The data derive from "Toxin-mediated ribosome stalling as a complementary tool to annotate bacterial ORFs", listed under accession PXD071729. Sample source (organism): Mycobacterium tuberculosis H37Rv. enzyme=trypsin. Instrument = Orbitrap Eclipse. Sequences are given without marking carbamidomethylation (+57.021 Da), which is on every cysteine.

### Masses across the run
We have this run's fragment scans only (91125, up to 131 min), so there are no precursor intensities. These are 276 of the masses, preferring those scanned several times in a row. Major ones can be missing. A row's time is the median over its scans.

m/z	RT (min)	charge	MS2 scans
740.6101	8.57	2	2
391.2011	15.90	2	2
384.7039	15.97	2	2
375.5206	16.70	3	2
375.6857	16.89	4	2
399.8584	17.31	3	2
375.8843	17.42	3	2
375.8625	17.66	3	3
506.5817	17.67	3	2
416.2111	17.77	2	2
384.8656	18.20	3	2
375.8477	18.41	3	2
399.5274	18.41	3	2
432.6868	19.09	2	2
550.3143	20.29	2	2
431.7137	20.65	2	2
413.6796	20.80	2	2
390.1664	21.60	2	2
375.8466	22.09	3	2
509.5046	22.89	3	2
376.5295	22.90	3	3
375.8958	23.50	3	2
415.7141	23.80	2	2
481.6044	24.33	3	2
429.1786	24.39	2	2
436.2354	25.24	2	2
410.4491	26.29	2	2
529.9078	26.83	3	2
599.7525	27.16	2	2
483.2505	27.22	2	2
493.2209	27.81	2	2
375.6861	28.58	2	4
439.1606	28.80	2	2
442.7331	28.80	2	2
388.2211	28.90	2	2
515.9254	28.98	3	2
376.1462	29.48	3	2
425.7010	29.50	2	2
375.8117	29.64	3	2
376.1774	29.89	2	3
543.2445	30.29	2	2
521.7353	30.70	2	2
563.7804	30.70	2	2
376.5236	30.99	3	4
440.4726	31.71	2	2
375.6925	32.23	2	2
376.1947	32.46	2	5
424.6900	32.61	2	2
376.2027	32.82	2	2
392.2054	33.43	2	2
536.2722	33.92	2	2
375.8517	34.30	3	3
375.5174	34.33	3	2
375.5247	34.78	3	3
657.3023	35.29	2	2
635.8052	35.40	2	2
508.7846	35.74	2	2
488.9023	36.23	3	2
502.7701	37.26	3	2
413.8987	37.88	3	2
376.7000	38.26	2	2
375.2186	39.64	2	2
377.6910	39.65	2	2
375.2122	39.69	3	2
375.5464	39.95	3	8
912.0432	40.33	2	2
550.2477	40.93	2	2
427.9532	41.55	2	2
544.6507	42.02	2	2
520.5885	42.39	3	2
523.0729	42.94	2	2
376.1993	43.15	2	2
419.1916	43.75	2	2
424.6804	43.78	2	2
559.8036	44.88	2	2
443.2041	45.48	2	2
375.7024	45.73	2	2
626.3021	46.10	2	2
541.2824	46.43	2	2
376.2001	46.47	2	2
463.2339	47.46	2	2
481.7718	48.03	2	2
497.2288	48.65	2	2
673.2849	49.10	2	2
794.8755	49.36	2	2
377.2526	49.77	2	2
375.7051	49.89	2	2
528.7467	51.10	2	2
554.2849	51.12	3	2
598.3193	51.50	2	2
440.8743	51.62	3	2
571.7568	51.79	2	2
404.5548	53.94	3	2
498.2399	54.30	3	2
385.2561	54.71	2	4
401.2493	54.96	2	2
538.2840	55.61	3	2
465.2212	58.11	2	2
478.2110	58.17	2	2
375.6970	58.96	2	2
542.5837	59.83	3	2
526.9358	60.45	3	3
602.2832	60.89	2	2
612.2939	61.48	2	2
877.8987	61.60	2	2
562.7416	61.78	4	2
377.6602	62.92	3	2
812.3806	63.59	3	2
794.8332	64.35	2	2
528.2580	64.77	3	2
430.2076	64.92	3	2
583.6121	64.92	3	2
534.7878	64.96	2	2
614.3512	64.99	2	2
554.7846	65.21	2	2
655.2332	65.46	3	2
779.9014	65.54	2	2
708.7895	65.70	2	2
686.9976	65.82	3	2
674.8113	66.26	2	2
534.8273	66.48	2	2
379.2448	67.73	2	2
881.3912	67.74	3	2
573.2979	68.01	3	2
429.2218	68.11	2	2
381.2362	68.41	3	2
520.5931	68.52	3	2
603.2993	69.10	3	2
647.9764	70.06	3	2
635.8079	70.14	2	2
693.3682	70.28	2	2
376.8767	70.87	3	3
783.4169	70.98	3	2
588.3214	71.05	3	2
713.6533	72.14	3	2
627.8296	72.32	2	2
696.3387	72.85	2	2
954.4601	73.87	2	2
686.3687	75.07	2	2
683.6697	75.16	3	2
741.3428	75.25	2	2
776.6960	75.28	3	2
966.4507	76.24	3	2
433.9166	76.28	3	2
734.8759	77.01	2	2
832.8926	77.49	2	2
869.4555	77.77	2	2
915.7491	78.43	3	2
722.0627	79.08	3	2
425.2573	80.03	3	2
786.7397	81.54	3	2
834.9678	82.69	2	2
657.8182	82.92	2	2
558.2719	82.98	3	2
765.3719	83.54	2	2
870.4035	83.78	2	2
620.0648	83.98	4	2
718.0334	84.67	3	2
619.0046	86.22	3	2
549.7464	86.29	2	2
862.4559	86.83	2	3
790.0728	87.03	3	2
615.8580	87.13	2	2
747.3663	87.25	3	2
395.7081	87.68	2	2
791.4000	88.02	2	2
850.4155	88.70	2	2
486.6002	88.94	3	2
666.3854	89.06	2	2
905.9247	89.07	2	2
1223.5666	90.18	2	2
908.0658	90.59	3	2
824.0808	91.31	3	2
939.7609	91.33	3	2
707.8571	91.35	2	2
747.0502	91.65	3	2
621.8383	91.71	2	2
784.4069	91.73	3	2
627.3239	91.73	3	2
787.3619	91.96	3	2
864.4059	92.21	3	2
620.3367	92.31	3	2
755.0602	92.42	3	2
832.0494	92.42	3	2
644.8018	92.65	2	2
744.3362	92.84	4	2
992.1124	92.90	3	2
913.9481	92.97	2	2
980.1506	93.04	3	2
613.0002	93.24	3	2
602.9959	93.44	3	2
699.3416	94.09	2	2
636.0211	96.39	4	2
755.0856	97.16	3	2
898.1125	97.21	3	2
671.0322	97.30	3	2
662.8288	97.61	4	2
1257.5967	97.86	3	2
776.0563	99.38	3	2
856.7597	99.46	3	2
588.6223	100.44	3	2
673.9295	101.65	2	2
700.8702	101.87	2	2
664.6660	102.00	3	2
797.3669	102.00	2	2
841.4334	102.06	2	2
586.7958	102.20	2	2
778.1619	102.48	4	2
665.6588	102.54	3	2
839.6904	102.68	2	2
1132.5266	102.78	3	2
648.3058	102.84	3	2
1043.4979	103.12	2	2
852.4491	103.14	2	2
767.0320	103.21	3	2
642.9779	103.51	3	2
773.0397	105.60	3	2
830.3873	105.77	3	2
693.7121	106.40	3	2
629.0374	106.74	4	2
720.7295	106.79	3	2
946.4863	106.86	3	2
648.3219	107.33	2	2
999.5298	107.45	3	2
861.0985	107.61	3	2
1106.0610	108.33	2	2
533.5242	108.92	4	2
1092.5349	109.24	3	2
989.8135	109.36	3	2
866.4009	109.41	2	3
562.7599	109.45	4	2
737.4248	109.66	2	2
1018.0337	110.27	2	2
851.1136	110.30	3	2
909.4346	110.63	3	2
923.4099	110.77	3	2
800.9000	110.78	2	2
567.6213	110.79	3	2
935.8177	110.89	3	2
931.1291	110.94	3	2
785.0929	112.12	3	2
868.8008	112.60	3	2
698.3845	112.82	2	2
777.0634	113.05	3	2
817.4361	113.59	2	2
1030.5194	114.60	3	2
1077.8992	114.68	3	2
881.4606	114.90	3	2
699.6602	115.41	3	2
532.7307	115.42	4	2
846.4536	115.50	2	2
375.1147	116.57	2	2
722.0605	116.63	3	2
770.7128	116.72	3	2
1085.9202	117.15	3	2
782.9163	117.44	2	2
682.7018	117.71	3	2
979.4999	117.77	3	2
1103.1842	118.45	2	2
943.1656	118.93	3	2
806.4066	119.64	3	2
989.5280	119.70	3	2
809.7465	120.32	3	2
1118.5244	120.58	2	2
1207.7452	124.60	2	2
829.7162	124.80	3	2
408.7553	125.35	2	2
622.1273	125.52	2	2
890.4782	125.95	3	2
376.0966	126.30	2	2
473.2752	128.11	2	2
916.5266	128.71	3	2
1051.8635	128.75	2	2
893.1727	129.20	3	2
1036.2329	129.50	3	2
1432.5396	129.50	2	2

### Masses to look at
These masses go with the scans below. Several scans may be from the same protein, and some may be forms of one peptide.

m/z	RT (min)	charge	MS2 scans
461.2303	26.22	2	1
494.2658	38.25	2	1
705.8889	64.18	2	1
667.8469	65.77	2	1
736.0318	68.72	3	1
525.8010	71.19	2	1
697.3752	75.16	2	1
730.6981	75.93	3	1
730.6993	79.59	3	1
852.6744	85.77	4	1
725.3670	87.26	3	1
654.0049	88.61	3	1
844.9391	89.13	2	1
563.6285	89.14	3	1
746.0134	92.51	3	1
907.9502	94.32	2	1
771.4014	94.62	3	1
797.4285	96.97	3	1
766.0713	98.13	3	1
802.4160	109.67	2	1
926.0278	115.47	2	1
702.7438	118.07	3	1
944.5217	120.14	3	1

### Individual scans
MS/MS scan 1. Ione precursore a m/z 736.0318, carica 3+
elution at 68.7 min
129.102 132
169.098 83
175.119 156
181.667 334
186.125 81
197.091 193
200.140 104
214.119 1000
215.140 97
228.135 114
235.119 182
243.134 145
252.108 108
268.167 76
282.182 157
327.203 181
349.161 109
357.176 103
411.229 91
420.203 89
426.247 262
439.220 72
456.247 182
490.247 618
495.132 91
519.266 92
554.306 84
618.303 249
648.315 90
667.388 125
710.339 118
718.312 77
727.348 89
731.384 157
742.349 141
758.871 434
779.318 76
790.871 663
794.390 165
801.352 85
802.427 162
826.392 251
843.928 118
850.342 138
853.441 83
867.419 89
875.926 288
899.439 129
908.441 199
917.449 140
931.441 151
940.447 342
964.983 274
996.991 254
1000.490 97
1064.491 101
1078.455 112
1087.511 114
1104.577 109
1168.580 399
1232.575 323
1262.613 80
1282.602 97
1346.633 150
Best hit: VNIEVAPHNPAM(+15.99)DALQPAM(+15.99)R (prob. 0.99)
Source protein: Phenolphthiocerol/phthiocerol polyketide synthase subunit C (ppsC, P96202) (or a close relative)
Peaks accounted for:
AP internal	169.098
y(1)	175.119
a(2)	186.125
b(2)-NH3	197.091
NI-CO internal	200.140
b(2)	214.119
IE-CO internal	215.140
NI internal	228.135
PH internal	235.119
IE internal	243.134
HN internal	252.108
VAP internal	268.167
b(3)	327.203
PHN internal	349.161
NIE internal	357.176
APHN internal	420.203
y(4)-CH4SO	426.247
b(4)-NH3	439.220
b(4)	456.247
y(4)	490.247
y(5)-CH4SO	554.306
y(5)	618.303
y(6)-CH4SO	667.388
y(6)	731.384
y(13)^2+	742.349
y(14)-CH4SO^2+	758.871
y(14)^2+	790.871
y(15)-CH4SO^2+	794.390
y(7)	802.427
y(15)^2+	826.392
y(16)-CH4SO^2+	843.928
y(16)-NH3^2+	867.419
y(16)^2+	875.926
y(8)-H2O	899.439
y(8)	917.449
y(17)-H2O^2+	931.441
y(17)^2+	940.447
y(18)^2+	996.991
y(9)-CH4SO	1000.490
y(9)	1064.491
y(11)-CH4SO	1168.580
y(11)	1232.575
y(12)	1346.633

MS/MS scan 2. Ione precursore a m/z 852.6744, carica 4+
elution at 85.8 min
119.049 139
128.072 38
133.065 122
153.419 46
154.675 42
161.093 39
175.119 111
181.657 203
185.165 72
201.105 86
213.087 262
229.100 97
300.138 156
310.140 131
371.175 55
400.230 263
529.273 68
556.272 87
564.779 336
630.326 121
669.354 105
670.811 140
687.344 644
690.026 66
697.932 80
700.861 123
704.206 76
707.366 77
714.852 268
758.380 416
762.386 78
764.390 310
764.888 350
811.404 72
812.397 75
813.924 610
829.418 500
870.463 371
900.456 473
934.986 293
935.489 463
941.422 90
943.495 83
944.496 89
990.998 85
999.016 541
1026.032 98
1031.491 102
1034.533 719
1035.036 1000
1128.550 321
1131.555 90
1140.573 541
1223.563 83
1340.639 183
Best hit: RAGVSSFGVSGTNAHVVIEQAPDPMAAAGTEPQR (prob. 0.99)
Source protein: Phenolphthiocerol/phthiocerol polyketide synthase subunit C (ppsC, P96202)
Peaks accounted for:
y(1)	175.119
PM-CO internal	201.105
PD internal	213.087
PM internal	229.100
PMA internal	300.138
PDP internal	310.140
PMAA internal	371.175
y(3)	400.230
y(4)	529.273
y(11)-NH3^2+	556.272
y(11)^2+	564.779
y(5)	630.326
y(13)^2+	670.811
y(6)	687.344
b(21)^3+	690.026
b(15)^2+	714.852
y(7)	758.380
b(8)	762.386
b(16)^2+	764.390
b(16)^2+ M+1	764.888
y(8)-H2O	811.404
y(8)-NH3	812.397
b(17)^2+	813.924
y(8)	829.418
b(18)^2+	870.463
y(9)	900.456
b(19)^2+	934.986
b(19)^2+ M+1	935.489
b(20)^2+	999.016
b(21)-NH3^2+	1026.032
y(10)	1031.491
b(21)^2+	1034.533
b(21)^2+ M+1	1035.036
y(11)	1128.550
b(23)^2+	1140.573
y(13)	1340.639

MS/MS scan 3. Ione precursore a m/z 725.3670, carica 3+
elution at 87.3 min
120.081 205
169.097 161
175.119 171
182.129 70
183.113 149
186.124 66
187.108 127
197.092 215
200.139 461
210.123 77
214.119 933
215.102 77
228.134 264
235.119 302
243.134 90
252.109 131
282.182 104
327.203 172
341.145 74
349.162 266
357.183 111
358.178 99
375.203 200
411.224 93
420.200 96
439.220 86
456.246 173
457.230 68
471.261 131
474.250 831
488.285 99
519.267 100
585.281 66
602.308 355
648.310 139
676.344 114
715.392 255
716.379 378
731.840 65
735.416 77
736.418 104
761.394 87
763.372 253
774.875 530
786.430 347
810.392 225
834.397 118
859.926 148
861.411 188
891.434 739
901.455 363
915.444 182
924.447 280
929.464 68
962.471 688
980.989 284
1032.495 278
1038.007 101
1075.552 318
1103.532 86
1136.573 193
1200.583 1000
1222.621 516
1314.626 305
Relative to scan 1, the neutral mass is about 31.99 Da lighter. The peaks in common include that scan's b(2), b(3), b(4) and y(1). Moved by the same mass, divided by the ion's charge: scan 1's y(9) to 1032.495, y(11) to 1200.583, y(12) to 1314.626, y(14)^2+ to 774.875, y(15)^2+ to 810.392.
Best hit: VNIEVAPHNPAMDALQPAMR (prob. 0.99)
Source protein: Phenolphthiocerol/phthiocerol polyketide synthase subunit C (ppsC, P96202) (or a close relative)
Peaks accounted for:
AP internal	169.097
y(1)	175.119
a(2)	186.124
b(2)-NH3	197.092
NI-CO internal	200.139
b(2)	214.119
NI internal	228.134
PH internal	235.119
IE internal	243.134
HN internal	252.109
b(3)	327.203
PHN internal	349.162
APHN internal	420.200
b(4)-NH3	439.220
b(4)	456.246
y(4)	474.250
y(5)-NH3	585.281
y(5)	602.308
y(6)	715.392
y(14)^2+	774.875
y(7)	786.430
y(15)^2+	810.392
y(16)^2+	859.926
y(8)	901.455
y(17)-H2O^2+	915.444
y(17)^2+	924.447
y(18)^2+	980.989
y(9)	1032.495
y(19)^2+	1038.007
y(10)	1103.532
y(11)	1200.583
y(12)	1314.626

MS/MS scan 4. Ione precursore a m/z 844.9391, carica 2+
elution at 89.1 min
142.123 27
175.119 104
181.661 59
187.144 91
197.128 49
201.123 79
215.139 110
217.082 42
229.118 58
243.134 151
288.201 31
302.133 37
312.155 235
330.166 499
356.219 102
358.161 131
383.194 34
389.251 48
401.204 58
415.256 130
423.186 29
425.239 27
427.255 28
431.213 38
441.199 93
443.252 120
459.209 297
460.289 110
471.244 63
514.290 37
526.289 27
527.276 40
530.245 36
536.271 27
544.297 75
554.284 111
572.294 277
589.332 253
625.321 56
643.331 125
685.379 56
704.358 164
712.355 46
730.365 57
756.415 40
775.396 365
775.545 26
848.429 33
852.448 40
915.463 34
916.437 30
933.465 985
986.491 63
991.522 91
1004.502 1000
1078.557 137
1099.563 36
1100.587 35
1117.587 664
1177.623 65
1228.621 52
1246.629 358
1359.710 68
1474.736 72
Best hit: ITDLELASAADEATLR (prob. 0.99)
Source protein: Phenolphthiocerol/phthiocerol polyketide synthase subunit C (ppsC, P96202)
Peaks accounted for:
y(1)	175.119
a(2)	187.144
b(2)-H2O	197.128
DL-CO internal	201.123
b(2)	215.139
TD internal	217.082
DL internal	229.118
LE internal	243.134
y(2)	288.201
EAT internal	302.133
b(3)-H2O	312.155
b(3)	330.166
LEL internal	356.219
DLE internal	358.161
y(3)	389.251
ELAS internal	401.204
a(4)	415.256
b(4)-H2O	425.239
LELA internal	427.255
b(4)	443.252
TDLE internal	459.209
y(4)	460.289
DLEL internal	471.244
a(5)	544.297
b(5)-H2O	554.284
b(5)	572.294
y(5)	589.332
b(6)	685.379
y(6)	704.358
b(7)	756.415
y(7)	775.396
y(9)-NH3	916.437
y(9)	933.465
y(10)-H2O	986.491
y(10)	1004.502
y(11)	1117.587
y(12)-H2O	1228.621
y(12)	1246.629
y(13)	1359.710
y(14)	1474.736

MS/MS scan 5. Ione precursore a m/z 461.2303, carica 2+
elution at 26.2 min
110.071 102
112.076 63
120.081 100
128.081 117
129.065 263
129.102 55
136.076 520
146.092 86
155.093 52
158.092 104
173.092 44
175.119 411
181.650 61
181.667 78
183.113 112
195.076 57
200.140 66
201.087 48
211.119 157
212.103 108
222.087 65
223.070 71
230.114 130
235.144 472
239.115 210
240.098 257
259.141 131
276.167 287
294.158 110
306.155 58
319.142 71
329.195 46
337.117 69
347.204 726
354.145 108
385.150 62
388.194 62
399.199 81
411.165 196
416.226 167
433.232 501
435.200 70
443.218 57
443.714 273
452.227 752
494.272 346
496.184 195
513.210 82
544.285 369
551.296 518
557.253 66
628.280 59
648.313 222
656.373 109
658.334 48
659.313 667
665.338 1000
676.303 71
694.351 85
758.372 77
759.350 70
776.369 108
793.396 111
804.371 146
Best hit: QQNGFATR (prob. 0.99)
Source protein: Phenolphthiocerol/phthiocerol polyketide synthase subunit C (ppsC, P96202)
Peaks accounted for:
imm. F	120.081
y(1)-NH3	158.092
AT internal	173.092
y(1)	175.119
b(2)-H2O	239.115
b(2)-NH3	240.098
y(2)-NH3	259.141
y(2)	276.167
NGF internal	319.142
y(3)-H2O	329.195
y(3)	347.204
b(3)-NH3	354.145
y(7)-H2O^2+	388.194
b(4)-NH3	411.165
precursor-H2O^2+	452.227
y(4)	494.272
y(5)	551.296
b(5)-H2O	557.253
b(6)-H2O	628.280
y(6)-NH3	648.313
y(6)	665.338
y(7)-NH3	776.369
y(7)	793.396

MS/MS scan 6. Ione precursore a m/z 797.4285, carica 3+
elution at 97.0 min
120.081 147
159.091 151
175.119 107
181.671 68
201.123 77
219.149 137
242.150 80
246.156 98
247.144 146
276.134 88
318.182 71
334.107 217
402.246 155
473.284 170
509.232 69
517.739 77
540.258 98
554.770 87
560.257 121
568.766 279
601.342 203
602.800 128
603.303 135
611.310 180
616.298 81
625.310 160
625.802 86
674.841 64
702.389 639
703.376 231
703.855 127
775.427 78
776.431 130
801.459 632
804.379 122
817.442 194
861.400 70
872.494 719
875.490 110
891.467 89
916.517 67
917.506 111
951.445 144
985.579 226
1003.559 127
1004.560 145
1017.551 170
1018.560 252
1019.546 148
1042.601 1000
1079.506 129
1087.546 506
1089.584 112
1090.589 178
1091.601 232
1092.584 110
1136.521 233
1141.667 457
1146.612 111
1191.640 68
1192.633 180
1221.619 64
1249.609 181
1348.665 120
Best hit: GAGQQHGPAFQGIVGLAVTQAGVAR (prob. 0.99)
Source protein: Phenolphthiocerol/phthiocerol polyketide synthase subunit C (ppsC, P96202)
Peaks accounted for:
imm. F	120.081
y(1)	175.119
VT internal	201.123
GLA internal	242.150
y(2)	246.156
FQ internal	276.134
y(4)	402.246
y(5)	473.284
b(11)^2+	540.258
b(12)-NH3^2+	560.257
b(12)^2+	568.766
y(6)	601.342
b(13)-H2O^2+	616.298
b(13)^2+	625.310
b(14)^2+	674.841
y(7)	702.389
y(8)	801.459
b(9)	804.379
y(9)	872.494
b(10)	951.445
y(10)	985.579
y(11)	1042.601
b(11)	1079.506
b(12)	1136.521
y(12)	1141.667
a(13)	1221.619
b(13)	1249.609
b(14)	1348.665

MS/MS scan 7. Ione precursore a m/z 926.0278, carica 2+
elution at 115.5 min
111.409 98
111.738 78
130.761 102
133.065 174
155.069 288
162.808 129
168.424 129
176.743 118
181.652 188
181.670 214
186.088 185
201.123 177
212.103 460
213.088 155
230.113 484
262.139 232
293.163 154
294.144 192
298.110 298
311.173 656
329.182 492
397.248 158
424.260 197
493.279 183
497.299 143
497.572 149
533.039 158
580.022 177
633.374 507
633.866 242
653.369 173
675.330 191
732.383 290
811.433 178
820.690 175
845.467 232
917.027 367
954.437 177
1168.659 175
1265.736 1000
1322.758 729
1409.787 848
Best hit: QTVISGPPLLIDELIDK (prob. 0.99)
Source protein: Phenolphthiocerol/phthiocerol polyketide synthase subunit C (ppsC, P96202)
Peaks accounted for:
TV internal	201.123
b(2)-H2O	212.103
b(2)-NH3	213.088
b(2)	230.113
y(2)	262.139
b(3)-H2O	311.173
b(3)	329.182
b(4)-H2O	424.260
y(11)^2+	633.374
y(12)-NH3^2+	653.369
y(6)	732.383
y(7)	845.467
precursor-H2O^2+	917.027
y(11)	1265.736
y(12)	1322.758
y(13)	1409.787

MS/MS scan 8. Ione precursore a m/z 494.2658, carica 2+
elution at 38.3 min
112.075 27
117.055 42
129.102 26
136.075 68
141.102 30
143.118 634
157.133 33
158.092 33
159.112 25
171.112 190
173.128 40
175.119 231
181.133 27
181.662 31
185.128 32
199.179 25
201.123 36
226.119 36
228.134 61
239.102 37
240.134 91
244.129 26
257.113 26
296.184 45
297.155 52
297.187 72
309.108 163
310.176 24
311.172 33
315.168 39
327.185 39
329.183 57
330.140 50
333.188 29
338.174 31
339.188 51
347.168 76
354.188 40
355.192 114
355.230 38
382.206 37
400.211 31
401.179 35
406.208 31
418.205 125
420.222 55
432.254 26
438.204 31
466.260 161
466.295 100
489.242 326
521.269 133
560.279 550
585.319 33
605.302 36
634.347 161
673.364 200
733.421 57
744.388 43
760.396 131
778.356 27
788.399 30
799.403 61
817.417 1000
Best hit: AVGSLAAAGDR (prob. 0.99)
Source protein: Phenolphthiocerol/phthiocerol polyketide synthase subunit C (ppsC, P96202)
Peaks accounted for:
a(2)	143.118
LA-CO internal	157.133
y(1)-NH3	158.092
b(2)	171.112
SL-CO internal	173.128
y(1)	175.119
LA internal	185.128
SL internal	201.123
VGS-H2O internal	226.119
b(3)	228.134
VGS internal	244.129
b(4)-H2O	297.155
b(4)	315.168
GSLA internal	329.183
y(3)-NH3	330.140
y(3)	347.168
y(9)-H2O^2+	400.211
y(4)-NH3	401.179
y(4)	418.205
y(5)	489.242
y(6)	560.279
y(7)	673.364
y(8)	760.396
y(9)-H2O	799.403
y(9)	817.417

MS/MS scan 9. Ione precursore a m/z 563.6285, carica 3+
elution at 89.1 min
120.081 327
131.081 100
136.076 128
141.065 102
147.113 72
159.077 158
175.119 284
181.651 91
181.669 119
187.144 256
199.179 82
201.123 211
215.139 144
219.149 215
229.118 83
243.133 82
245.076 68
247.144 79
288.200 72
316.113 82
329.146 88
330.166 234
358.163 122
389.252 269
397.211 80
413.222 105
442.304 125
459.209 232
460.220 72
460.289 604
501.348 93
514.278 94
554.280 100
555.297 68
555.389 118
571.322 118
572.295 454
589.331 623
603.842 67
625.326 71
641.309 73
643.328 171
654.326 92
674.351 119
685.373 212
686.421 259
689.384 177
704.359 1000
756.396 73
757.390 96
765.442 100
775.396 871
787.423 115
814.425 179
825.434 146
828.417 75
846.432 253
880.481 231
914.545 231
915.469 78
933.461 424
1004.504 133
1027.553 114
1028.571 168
Same neutral mass as scan 4, in a different charge state and at about the same time. Shared peaks include scan 4's y(2), y(3), y(4), y(5), y(6), y(7), y(9) and y(10).
Best hit: ITDLELASAADEATLR (prob. 0.98)
Source protein: Phenolphthiocerol/phthiocerol polyketide synthase subunit C (ppsC, P96202)
Peaks accounted for:
AS-CO internal	131.081
AS-H2O internal	141.065
AS internal	159.077
y(1)	175.119
a(2)	187.144
DL-CO internal	201.123
b(2)	215.139
DL internal	229.118
LE internal	243.133
DE internal	245.076
y(2)	288.200
ADE internal	316.113
b(3)	330.166
DLE internal	358.163
y(3)	389.252
TDLE internal	459.209
y(4)	460.289
b(5)-H2O	554.280
y(5)-H2O	571.322
b(5)	572.295
y(5)	589.331
b(6)	685.373
y(6)	704.359
y(7)-H2O	757.390
y(7)	775.396
b(8)-H2O	825.434
y(8)-H2O	828.417
y(8)	846.432
y(9)	933.461
y(10)	1004.504

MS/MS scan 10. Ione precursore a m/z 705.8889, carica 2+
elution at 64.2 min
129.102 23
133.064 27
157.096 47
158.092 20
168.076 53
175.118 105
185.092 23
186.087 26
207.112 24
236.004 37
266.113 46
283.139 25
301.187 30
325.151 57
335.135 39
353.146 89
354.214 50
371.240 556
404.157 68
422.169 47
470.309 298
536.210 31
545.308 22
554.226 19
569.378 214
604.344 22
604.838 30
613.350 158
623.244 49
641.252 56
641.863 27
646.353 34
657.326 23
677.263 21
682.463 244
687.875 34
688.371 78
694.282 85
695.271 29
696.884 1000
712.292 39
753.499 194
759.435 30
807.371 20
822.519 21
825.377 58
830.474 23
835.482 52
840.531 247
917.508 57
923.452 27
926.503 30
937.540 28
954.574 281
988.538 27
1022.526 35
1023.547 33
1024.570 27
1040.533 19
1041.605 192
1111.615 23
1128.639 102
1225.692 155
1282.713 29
Best hit: QGPSSNSALVVPVR (prob. 0.99)
Source protein: Phenolphthiocerol/phthiocerol polyketide synthase subunit C (ppsC, P96202)
Peaks accounted for:
PS-CO internal	157.096
a(2)	158.092
b(2)-H2O	168.076
y(1)	175.118
PS internal	185.092
b(2)	186.087
b(3)-NH3	266.113
b(3)	283.139
b(4)-NH3	353.146
y(3)-NH3	354.214
y(3)	371.240
y(4)	470.309
b(6)-NH3	554.226
y(5)	569.378
y(12)-H2O^2+	604.344
y(12)-NH3^2+	604.838
y(12)^2+	613.350
b(7)-NH3	641.252
y(13)^2+	641.863
y(6)	682.463
precursor-H2O^2+	696.884
b(8)-NH3	712.292
y(7)	753.499
y(8)-H2O	822.519
b(9)-NH3	825.377
y(8)	840.531
b(10)-H2O	923.452
y(9)-NH3	937.540
y(9)	954.574
b(11)-H2O	1022.526
b(11)	1040.533
y(10)	1041.605
y(11)-NH3	1111.615
y(11)	1128.639
y(12)	1225.692
y(13)	1282.713

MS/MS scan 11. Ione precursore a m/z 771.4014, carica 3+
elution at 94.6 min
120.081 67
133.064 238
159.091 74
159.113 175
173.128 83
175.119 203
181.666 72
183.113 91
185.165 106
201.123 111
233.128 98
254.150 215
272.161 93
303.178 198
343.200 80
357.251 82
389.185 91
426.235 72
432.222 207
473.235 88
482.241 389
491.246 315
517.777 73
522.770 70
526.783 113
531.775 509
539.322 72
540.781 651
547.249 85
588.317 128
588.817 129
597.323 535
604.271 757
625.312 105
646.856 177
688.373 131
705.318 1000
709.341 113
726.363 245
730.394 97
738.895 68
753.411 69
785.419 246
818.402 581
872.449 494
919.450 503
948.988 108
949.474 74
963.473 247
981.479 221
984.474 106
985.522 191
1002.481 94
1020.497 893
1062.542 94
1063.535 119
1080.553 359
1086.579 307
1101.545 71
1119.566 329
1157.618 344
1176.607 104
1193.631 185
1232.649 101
Best hit: QM(+15.99)LHVTPGTVLVTTLTGDEQR (prob. 0.99)
Source protein: Phenolphthiocerol/phthiocerol polyketide synthase subunit C (ppsC, P96202)
Peaks accounted for:
VT-CO internal	173.128
y(1)	175.119
VT-H2O internal	183.113
VT internal	201.123
LTG-H2O internal	254.150
LTG internal	272.161
y(2)	303.178
b(3)	389.185
y(3)	432.222
b(9)-H2O^2+	482.241
b(9)^2+	491.246
b(10)-H2O^2+	531.775
b(10)^2+	540.781
y(4)	547.249
b(11)-H2O^2+	588.317
b(11)-H2O^2+ M+1	588.817
b(11)^2+	597.323
y(5)	604.271
b(5)	625.312
b(12)^2+	646.856
b(13)-H2O^2+	688.373
y(6)	705.318
b(6)-NH3	709.341
b(6)	726.363
b(14)-H2O^2+	738.895
y(15)-NH3^2+	785.419
y(7)	818.402
y(8)	919.450
b(9)-H2O	963.473
b(9)	981.479
y(9)-H2O	1002.481
y(9)	1020.497
b(10)-H2O	1062.542
b(10)-NH3	1063.535
b(10)	1080.553
y(10)	1119.566
b(11)-NH3	1176.607
b(11)	1193.631
y(11)	1232.649

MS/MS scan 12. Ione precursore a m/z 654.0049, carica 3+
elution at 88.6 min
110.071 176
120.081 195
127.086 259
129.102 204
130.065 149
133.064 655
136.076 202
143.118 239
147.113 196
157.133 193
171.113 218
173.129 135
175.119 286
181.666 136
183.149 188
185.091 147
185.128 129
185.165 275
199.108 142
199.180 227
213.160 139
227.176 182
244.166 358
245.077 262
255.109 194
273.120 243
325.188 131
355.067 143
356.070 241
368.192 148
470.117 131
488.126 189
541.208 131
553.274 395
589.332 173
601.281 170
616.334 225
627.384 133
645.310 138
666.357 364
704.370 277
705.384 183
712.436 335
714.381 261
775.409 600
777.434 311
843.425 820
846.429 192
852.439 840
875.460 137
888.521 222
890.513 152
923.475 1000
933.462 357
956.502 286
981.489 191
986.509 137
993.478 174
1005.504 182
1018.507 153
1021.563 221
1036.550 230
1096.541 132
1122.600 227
Compared with scan 9, the neutral mass is about 271.13 Da heavier. The peaks in common include scan 9's y(1), y(5), y(6), y(7), y(8) and y(9). Shifted by that mass: scan 9's b(5) to 843.425 (b(7) here), b(6) to 956.502 (b(8) here).
Best hit: DRITDLELASAADEATLR (prob. 0.99)
Source protein: Phenolphthiocerol/phthiocerol polyketide synthase subunit C (ppsC, P96202)
Peaks accounted for:
y(1)	175.119
b(2)-NH3	255.109
b(3)-NH3	368.192
y(5)	589.332
y(6)	704.370
b(6)	714.381
y(7)	775.409
b(7)	843.425
y(8)	846.429
y(9)	933.462
b(8)	956.502
y(10)-H2O	986.509

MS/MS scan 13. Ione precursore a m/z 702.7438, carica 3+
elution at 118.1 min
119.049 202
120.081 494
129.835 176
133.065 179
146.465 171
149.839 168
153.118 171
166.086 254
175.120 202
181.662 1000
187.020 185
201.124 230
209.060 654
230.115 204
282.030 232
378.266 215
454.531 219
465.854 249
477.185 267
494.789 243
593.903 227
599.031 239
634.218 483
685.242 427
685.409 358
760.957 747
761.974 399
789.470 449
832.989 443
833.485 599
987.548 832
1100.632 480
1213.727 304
Against scan 7, this peptide measures about 255.17 Da heavier. The peaks in common include that scan's b(2). Shifted by that mass, divided by the ion's charge: scan 7's y(6) to 987.548 (y(8) here), y(7) to 1100.632 (y(9) here), y(11)^2+ to 760.957 (y(13)^2+ here).
Best hit: QTVISGPPLLIDELIDKVR (prob. 0.90)
Source protein: Phenolphthiocerol/phthiocerol polyketide synthase subunit C (ppsC, P96202)
Peaks accounted for:
y(1)	175.120
b(2)	230.115
y(13)^2+	760.957
y(14)^2+	789.470
y(15)^2+	832.989
y(15)^2+ M+1	833.485
y(8)	987.548
y(9)	1100.632
y(10)	1213.727

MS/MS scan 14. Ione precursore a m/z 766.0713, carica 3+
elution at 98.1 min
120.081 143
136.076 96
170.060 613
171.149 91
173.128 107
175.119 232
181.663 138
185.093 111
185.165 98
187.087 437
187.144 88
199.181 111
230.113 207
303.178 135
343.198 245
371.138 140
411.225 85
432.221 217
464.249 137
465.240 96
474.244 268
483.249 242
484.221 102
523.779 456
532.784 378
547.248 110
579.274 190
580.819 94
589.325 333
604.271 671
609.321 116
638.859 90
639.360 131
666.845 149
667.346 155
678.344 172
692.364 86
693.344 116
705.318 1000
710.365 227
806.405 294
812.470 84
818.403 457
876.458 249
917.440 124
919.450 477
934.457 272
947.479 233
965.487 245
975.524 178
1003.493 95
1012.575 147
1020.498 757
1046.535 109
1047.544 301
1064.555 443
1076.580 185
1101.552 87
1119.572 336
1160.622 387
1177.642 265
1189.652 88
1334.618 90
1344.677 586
Compared with scan 11, this peptide measures about 15.99 Da lighter. The peaks in common include that scan's y(3), y(4), y(5), y(6), y(7), y(8), y(9) and y(10). Moved by the same mass, divided by the ion's charge: that scan's b(5) to 609.321, b(6) to 710.365, b(9) to 965.487, b(9)^2+ to 483.249, b(10) to 1064.555.
Best hit: QMLHVTPGTVLVTTLTGDEQR (prob. 0.99)
Source protein: Phenolphthiocerol/phthiocerol polyketide synthase subunit C (ppsC, P96202)
Peaks accounted for:
y(1)	175.119
y(2)	303.178
y(3)	432.221
b(9)-H2O^2+	474.244
b(9)^2+	483.249
b(10)-H2O^2+	523.779
b(10)^2+	532.784
y(4)	547.248
b(11)^2+	589.325
y(5)	604.271
b(5)	609.321
b(12)^2+	638.859
b(12)^2+ M+1	639.360
b(6)-NH3	693.344
y(6)	705.318
b(6)	710.365
y(7)	818.403
y(8)	919.450
b(9)-H2O	947.479
b(9)	965.487
y(9)	1020.498
b(10)	1064.555
y(10)-H2O	1101.552
y(10)	1119.572
b(11)-NH3	1160.622
b(11)	1177.642

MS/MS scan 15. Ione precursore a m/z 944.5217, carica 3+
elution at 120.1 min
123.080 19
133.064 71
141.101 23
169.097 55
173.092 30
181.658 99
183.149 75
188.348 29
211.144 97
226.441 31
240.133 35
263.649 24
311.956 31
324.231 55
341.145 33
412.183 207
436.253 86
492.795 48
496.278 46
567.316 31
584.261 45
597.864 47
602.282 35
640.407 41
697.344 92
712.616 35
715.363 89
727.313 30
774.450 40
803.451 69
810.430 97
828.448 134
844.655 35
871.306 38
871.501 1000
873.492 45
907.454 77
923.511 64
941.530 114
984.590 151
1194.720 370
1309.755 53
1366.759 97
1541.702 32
Best hit: TAEATGALLLIGDPAAGDPLLPALQSSLR (prob. 0.90)
Source protein: Phenolphthiocerol/phthiocerol polyketide synthase subunit C (ppsC, P96202)
Peaks accounted for:
PA-CO internal	141.101
PA internal	169.097
b(2)	173.092
PL-CO internal	183.149
PL internal	211.144
PAA internal	240.133
PLL internal	324.231
GDPA internal	341.145
PAAGD internal	412.183
y(8)^2+	436.253
y(9)^2+	492.795
y(11)^2+	597.864
b(7)	602.282
b(8)	715.363
y(7)	774.450
y(16)^2+	803.451
b(9)-H2O	810.430
b(9)	828.448
y(8)	871.501
b(10)	941.530
y(9)	984.590
y(11)	1194.720
y(12)	1309.755
y(13)	1366.759

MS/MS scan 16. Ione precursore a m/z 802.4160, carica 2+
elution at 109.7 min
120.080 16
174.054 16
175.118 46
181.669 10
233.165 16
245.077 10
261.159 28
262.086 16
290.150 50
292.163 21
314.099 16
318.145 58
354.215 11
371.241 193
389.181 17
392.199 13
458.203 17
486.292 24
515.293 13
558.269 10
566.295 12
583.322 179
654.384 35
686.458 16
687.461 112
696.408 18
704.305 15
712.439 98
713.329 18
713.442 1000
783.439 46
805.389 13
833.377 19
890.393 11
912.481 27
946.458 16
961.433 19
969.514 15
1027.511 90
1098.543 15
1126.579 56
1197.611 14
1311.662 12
Best hit: LFMLEWEPAPLEK with an M+1 precursor (prob. 0.85)
Source protein: Phenolphthiocerol/phthiocerol polyketide synthase subunit C (ppsC, P96202)
Peaks accounted for:
imm. F	120.080
a(2)	233.165
b(2)	261.159
b(3)	392.199
y(4)	486.292
y(6)	654.384
y(9)	1098.543

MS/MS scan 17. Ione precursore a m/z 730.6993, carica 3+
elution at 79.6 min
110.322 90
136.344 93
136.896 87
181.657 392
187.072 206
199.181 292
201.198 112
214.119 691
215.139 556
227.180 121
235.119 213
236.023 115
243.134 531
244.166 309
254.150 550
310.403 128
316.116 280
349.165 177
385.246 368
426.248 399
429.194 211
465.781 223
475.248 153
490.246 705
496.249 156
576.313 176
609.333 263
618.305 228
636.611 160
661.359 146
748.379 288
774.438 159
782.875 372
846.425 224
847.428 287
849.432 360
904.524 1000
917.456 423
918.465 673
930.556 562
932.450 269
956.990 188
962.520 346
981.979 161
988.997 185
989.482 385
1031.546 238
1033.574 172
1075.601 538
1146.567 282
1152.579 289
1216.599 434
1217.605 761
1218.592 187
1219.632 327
Compared with scan 1, the neutral mass is about 16.00 Da lighter. The peaks in common include scan 1's b(2), y(4), y(5) and y(8). Moved by the same mass, divided by the ion's charge: that scan's y(14)^2+ to 782.875, y(17)^2+ to 932.450, y(18)^2+ to 988.997.
Best hit: VNIEVAPHNPAMDALQPAM(+15.99)R (prob. 0.90)
Source protein: Phenolphthiocerol/phthiocerol polyketide synthase subunit C (ppsC, P96202) (or a close relative)
Peaks accounted for:
b(2)	214.119
PHN internal	349.165
y(4)-CH4SO	426.248
y(4)	490.246
b(6)-NH3	609.333
y(5)	618.305
y(14)^2+	782.875
y(8)	917.456
y(17)^2+	932.450
y(18)-CH4SO^2+	956.990
y(18)^2+	988.997
Probably mixed in: ASIIILTSGTTGTPK [z=2] - y(2) 244.166, b(4) 385.246, y(7) 661.359, y(9) 849.432, y(10) 962.520, y(11) 1075.601

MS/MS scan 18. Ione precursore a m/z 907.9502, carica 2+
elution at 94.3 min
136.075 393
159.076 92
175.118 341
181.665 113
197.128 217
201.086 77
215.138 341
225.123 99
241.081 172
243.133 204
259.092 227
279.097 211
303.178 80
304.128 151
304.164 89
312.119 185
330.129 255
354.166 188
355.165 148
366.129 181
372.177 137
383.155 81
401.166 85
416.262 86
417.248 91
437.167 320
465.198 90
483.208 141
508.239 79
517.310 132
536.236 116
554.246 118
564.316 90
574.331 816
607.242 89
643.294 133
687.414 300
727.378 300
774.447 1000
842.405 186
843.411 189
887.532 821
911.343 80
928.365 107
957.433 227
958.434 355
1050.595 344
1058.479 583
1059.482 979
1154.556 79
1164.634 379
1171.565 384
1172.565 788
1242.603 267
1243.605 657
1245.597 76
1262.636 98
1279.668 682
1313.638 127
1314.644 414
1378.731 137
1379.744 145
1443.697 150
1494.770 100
Best hit: ASYDVDNYLSIGTLQR (prob. 0.99)
Source protein: Phenolphthiocerol/phthiocerol polyketide synthase subunit C (ppsC, P96202)
Peaks accounted for:
imm. Y	136.075
b(2)	159.076
y(1)	175.118
y(2)	303.178
b(3)-H2O	304.128
DVD internal	330.129
SYD internal	366.129
y(3)	416.262
b(4)	437.167
SYDV internal	465.198
a(5)	508.239
y(4)	517.310
b(5)	536.236
y(5)	574.331
y(6)	687.414
y(7)	774.447
y(8)	887.532
b(8)-NH3	911.343
b(8)	928.365
y(9)	1050.595
y(10)	1164.634
y(11)-NH3	1262.636
y(11)	1279.668
y(12)	1378.731
y(12) M+1	1379.744
Probably mixed in: ELEEAALTDDYFIER [z=2] - b(2) 243.133, y(2) 304.164, b(3) 372.177, y(3) 417.248, y(4) 564.316, b(6) 643.294, y(5) 727.378, y(6) 842.405, y(7) 957.433, y(8) 1058.479, y(9) 1171.565, y(10) 1242.603, y(11) 1313.638

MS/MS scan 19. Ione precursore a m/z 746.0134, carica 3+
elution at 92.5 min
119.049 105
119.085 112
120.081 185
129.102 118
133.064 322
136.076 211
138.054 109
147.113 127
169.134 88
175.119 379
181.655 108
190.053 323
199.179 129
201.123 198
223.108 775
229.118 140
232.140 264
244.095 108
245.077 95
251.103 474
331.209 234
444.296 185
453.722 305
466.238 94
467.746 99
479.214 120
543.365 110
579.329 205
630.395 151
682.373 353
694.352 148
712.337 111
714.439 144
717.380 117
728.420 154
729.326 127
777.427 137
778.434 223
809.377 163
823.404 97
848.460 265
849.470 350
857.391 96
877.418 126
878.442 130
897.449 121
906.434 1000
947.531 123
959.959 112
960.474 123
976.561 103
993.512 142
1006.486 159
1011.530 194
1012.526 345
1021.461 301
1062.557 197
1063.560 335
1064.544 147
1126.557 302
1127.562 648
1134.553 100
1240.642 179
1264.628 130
Best hit: EVTTADLEDQLDPDDLYQR (prob. 0.99)
Source protein: Phenolphthiocerol/phthiocerol polyketide synthase subunit C (ppsC, P96202)
Peaks accounted for:
imm. Y	136.076
y(1)	175.119
a(2)	201.123
b(2)	229.118
y(7)^2+	453.722
y(3)	466.238
y(4)	579.329
y(5)	694.352
b(7)-H2O	712.337
y(6)	809.377
y(7)	906.434
y(8)	1021.461
y(9)	1134.553
Probably mixed in: SYIDYAM(+15.99)SVIVGR [z=2] - y(2) 232.140, b(2) 251.103, y(3) 331.209, y(4) 444.296, b(4) 479.214, y(5) 543.365, y(6) 630.395, y(7) 777.427, y(9) 1011.530, y(10) 1126.557

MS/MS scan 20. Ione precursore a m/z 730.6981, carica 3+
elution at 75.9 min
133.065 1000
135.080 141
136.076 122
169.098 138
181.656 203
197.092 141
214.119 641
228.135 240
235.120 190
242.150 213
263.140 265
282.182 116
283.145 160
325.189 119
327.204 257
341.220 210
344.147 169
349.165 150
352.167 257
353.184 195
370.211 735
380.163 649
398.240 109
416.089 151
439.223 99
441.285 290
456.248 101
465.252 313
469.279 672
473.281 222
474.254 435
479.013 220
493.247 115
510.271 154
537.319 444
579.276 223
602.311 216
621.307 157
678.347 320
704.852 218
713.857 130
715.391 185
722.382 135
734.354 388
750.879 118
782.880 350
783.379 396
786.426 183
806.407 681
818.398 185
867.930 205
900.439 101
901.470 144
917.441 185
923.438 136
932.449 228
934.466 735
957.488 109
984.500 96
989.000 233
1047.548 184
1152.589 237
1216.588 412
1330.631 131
Same precursor as scan 17, but 4 min earlier. A modification may sit on another residue here, which would move the fragments between the two sites. Shared peaks include that scan's b(2), y(14)^2+, y(17)^2+ and y(18)^2+.
Best hit: VNIEVAPHNPAM(+15.99)DALQPAMR (prob. 0.99)
Source protein: Phenolphthiocerol/phthiocerol polyketide synthase subunit C (ppsC, P96202) (or a close relative)
Peaks accounted for:
b(2)-NH3	197.092
b(2)	214.119
b(3)	327.204
PHN internal	349.165
b(4)-NH3	439.223
b(4)	456.248
y(4)	474.254
y(5)	602.311
y(6)	715.391
y(13)^2+	734.354
y(14)-CH4SO^2+	750.879
y(14)^2+	782.880
y(14)^2+ M+1	783.379
y(7)	786.426
y(15)^2+	818.398
y(16)^2+	867.930
y(8)	901.470
y(17)-H2O^2+	923.438
y(17)^2+	932.449
b(18)-NH3^2+	934.466
b(9)-NH3	957.488
y(9)-CH4SO	984.500
y(18)^2+	989.000
y(11)-CH4SO	1152.589
y(11)	1216.588
y(12)	1330.631

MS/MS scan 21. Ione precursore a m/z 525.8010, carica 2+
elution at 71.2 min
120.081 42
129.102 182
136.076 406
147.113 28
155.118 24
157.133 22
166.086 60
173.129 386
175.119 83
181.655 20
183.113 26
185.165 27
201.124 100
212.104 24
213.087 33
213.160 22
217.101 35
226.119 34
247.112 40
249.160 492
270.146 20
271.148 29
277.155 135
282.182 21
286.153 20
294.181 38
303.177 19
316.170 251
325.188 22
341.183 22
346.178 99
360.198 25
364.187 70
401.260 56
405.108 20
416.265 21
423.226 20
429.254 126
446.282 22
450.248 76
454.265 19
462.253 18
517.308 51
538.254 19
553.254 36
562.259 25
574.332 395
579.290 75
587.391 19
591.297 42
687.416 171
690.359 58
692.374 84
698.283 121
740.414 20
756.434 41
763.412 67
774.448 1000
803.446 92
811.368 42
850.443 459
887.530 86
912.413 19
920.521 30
Against scan 18, the neutral mass is about 764.30 Da lighter. The peaks in common include scan 18's y(1), y(2), y(3), y(4), y(5), y(6), y(7) and y(8).
Best hit: YLSIGTLQR (prob. 0.99)
Source protein: Phenolphthiocerol/phthiocerol polyketide synthase subunit C (ppsC, P96202) (or a close relative)
Peaks accounted for:
imm. Y	136.076
y(1)	175.119
a(2)	249.160
b(2)	277.155
y(2)-NH3	286.153
y(2)	303.177
b(3)-H2O	346.178
b(3)	364.187
y(3)	416.265
y(4)	517.308
y(5)	574.332
y(6)	687.416
y(7)-H2O	756.434
y(7)	774.448
y(8)	887.530
Probably mixed in: TVSALEGAFR [z=2] - b(2) 201.124, y(4) 450.248, y(5) 579.290, y(6) 692.374, y(7) 763.412, y(8) 850.443

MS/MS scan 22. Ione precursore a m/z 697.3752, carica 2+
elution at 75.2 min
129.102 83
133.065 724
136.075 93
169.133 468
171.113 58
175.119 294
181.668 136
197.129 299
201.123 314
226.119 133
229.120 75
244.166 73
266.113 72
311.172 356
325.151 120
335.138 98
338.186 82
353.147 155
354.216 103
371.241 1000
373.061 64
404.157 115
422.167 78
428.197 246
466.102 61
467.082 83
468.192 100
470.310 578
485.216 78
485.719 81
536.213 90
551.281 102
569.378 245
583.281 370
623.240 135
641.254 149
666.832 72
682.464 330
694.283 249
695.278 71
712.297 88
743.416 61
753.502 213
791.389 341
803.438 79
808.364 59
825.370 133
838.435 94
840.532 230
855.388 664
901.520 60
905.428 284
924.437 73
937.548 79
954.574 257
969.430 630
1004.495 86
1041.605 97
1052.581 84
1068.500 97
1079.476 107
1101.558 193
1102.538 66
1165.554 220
Against scan 10, the neutral mass is about 17.03 Da lighter. Recurring here: that scan's y(3), y(4), y(5), y(6), y(7), y(8), y(9) and y(10). Moved by the same mass: that scan's b(3) to 266.113.
Best hit: (-17.03)-QGPSSNSALVVPVR (prob. 0.99)
Source protein: Phenolphthiocerol/phthiocerol polyketide synthase subunit C (ppsC, P96202)
Peaks accounted for:
y(1)	175.119
b(3)	266.113
a(4)	325.151
b(4)-H2O	335.138
b(4)	353.147
y(3)-NH3	354.216
y(3)	371.241
b(5)-H2O	422.167
y(4)	470.310
b(6)-H2O	536.213
y(5)	569.378
b(7)-H2O	623.240
b(7)	641.254
y(6)	682.464
b(8)-H2O	694.283
b(8)	712.297
y(7)	753.502
b(9)	825.370
y(8)	840.532
b(10)	924.437
y(9)-NH3	937.548
y(9)	954.574
y(10)	1041.605

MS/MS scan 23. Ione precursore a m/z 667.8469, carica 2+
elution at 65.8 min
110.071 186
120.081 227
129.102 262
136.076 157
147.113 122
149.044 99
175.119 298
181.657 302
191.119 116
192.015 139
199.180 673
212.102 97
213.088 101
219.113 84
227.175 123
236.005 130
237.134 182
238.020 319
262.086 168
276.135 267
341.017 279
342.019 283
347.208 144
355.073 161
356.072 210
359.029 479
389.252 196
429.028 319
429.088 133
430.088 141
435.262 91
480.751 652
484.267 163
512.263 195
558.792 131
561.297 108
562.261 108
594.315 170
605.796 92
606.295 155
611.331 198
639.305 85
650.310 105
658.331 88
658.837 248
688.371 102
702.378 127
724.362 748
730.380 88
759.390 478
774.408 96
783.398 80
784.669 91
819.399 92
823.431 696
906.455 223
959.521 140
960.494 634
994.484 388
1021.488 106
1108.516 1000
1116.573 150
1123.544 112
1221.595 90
Best hit: FAGVHVYGDITR (prob. 0.99)
Source protein: Phenolphthiocerol/phthiocerol polyketide synthase subunit C (ppsC, P96202)
Peaks accounted for:
imm. H	110.071
imm. F	120.081
imm. Y	136.076
y(1)	175.119
a(2)	191.119
b(2)	219.113
b(3)	276.135
y(3)	389.252
y(8)^2+	480.751
a(5)	484.267
b(5)	512.263
y(10)^2+	558.792
y(5)	561.297
y(11)^2+	594.315
b(6)	611.331
precursor-H2O^2+	658.837
y(6)	724.362
y(7)	823.431
y(8)	960.494
y(10)	1116.573

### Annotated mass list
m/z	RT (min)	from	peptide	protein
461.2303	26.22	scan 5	QQNGFATR	ppsC
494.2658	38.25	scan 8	AVGSLAAAGDR	ppsC
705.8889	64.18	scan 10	QGPSSNSALVVPVR	ppsC
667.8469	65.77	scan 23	FAGVHVYGDITR	ppsC
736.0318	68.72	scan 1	VNIEVAPHNPAM(+15.99)DALQPAM(+15.99)R	ppsC (or a close relative)
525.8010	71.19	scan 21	YLSIGTLQR	ppsC (or a close relative)
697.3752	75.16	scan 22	(-17.03)-QGPSSNSALVVPVR	ppsC
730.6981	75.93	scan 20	VNIEVAPHNPAM(+15.99)DALQPAMR	ppsC (or a close relative)
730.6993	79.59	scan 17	VNIEVAPHNPAMDALQPAM(+15.99)R	ppsC (or a close relative)
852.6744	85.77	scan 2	RAGVSSFGVSGTNAHVVIEQAPDPMAAAGTEPQR	ppsC
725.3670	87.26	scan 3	VNIEVAPHNPAMDALQPAMR	ppsC (or a close relative)
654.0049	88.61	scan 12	DRITDLELASAADEATLR	ppsC
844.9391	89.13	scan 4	ITDLELASAADEATLR	ppsC
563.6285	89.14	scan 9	ITDLELASAADEATLR	ppsC
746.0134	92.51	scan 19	EVTTADLEDQLDPDDLYQR	ppsC
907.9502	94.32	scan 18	ASYDVDNYLSIGTLQR	ppsC
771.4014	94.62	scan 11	QM(+15.99)LHVTPGTVLVTTLTGDEQR	ppsC
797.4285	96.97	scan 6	GAGQQHGPAFQGIVGLAVTQAGVAR	ppsC
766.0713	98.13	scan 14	QMLHVTPGTVLVTTLTGDEQR	ppsC
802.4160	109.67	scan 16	LFMLEWEPAPLEK with an M+1 precursor	ppsC
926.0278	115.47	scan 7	QTVISGPPLLIDELIDK	ppsC
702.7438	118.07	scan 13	QTVISGPPLLIDELIDKVR	ppsC
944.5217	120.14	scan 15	TAEATGALLLIGDPAAGDPLLPALQSSLR	ppsC

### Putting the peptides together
- Scans 1, 2, 3, 4, 5, 6, 7, 8, 9, 10, 11, 12, 13, 14, 15, 16, 17, 18, 19, 20, 21, 22 and 23: 17 peptides of Phenolphthiocerol/phthiocerol polyketide synthase subunit C (ppsC, P96202). These scans cover residues 443-476, 728-774, 855-870, 1001-1021, 1060-1078, 1081-1105, 1152-1177, 1181-1191 and 1230-1289 of its 2188 residues. 2 of the peptides could also come from a close relative.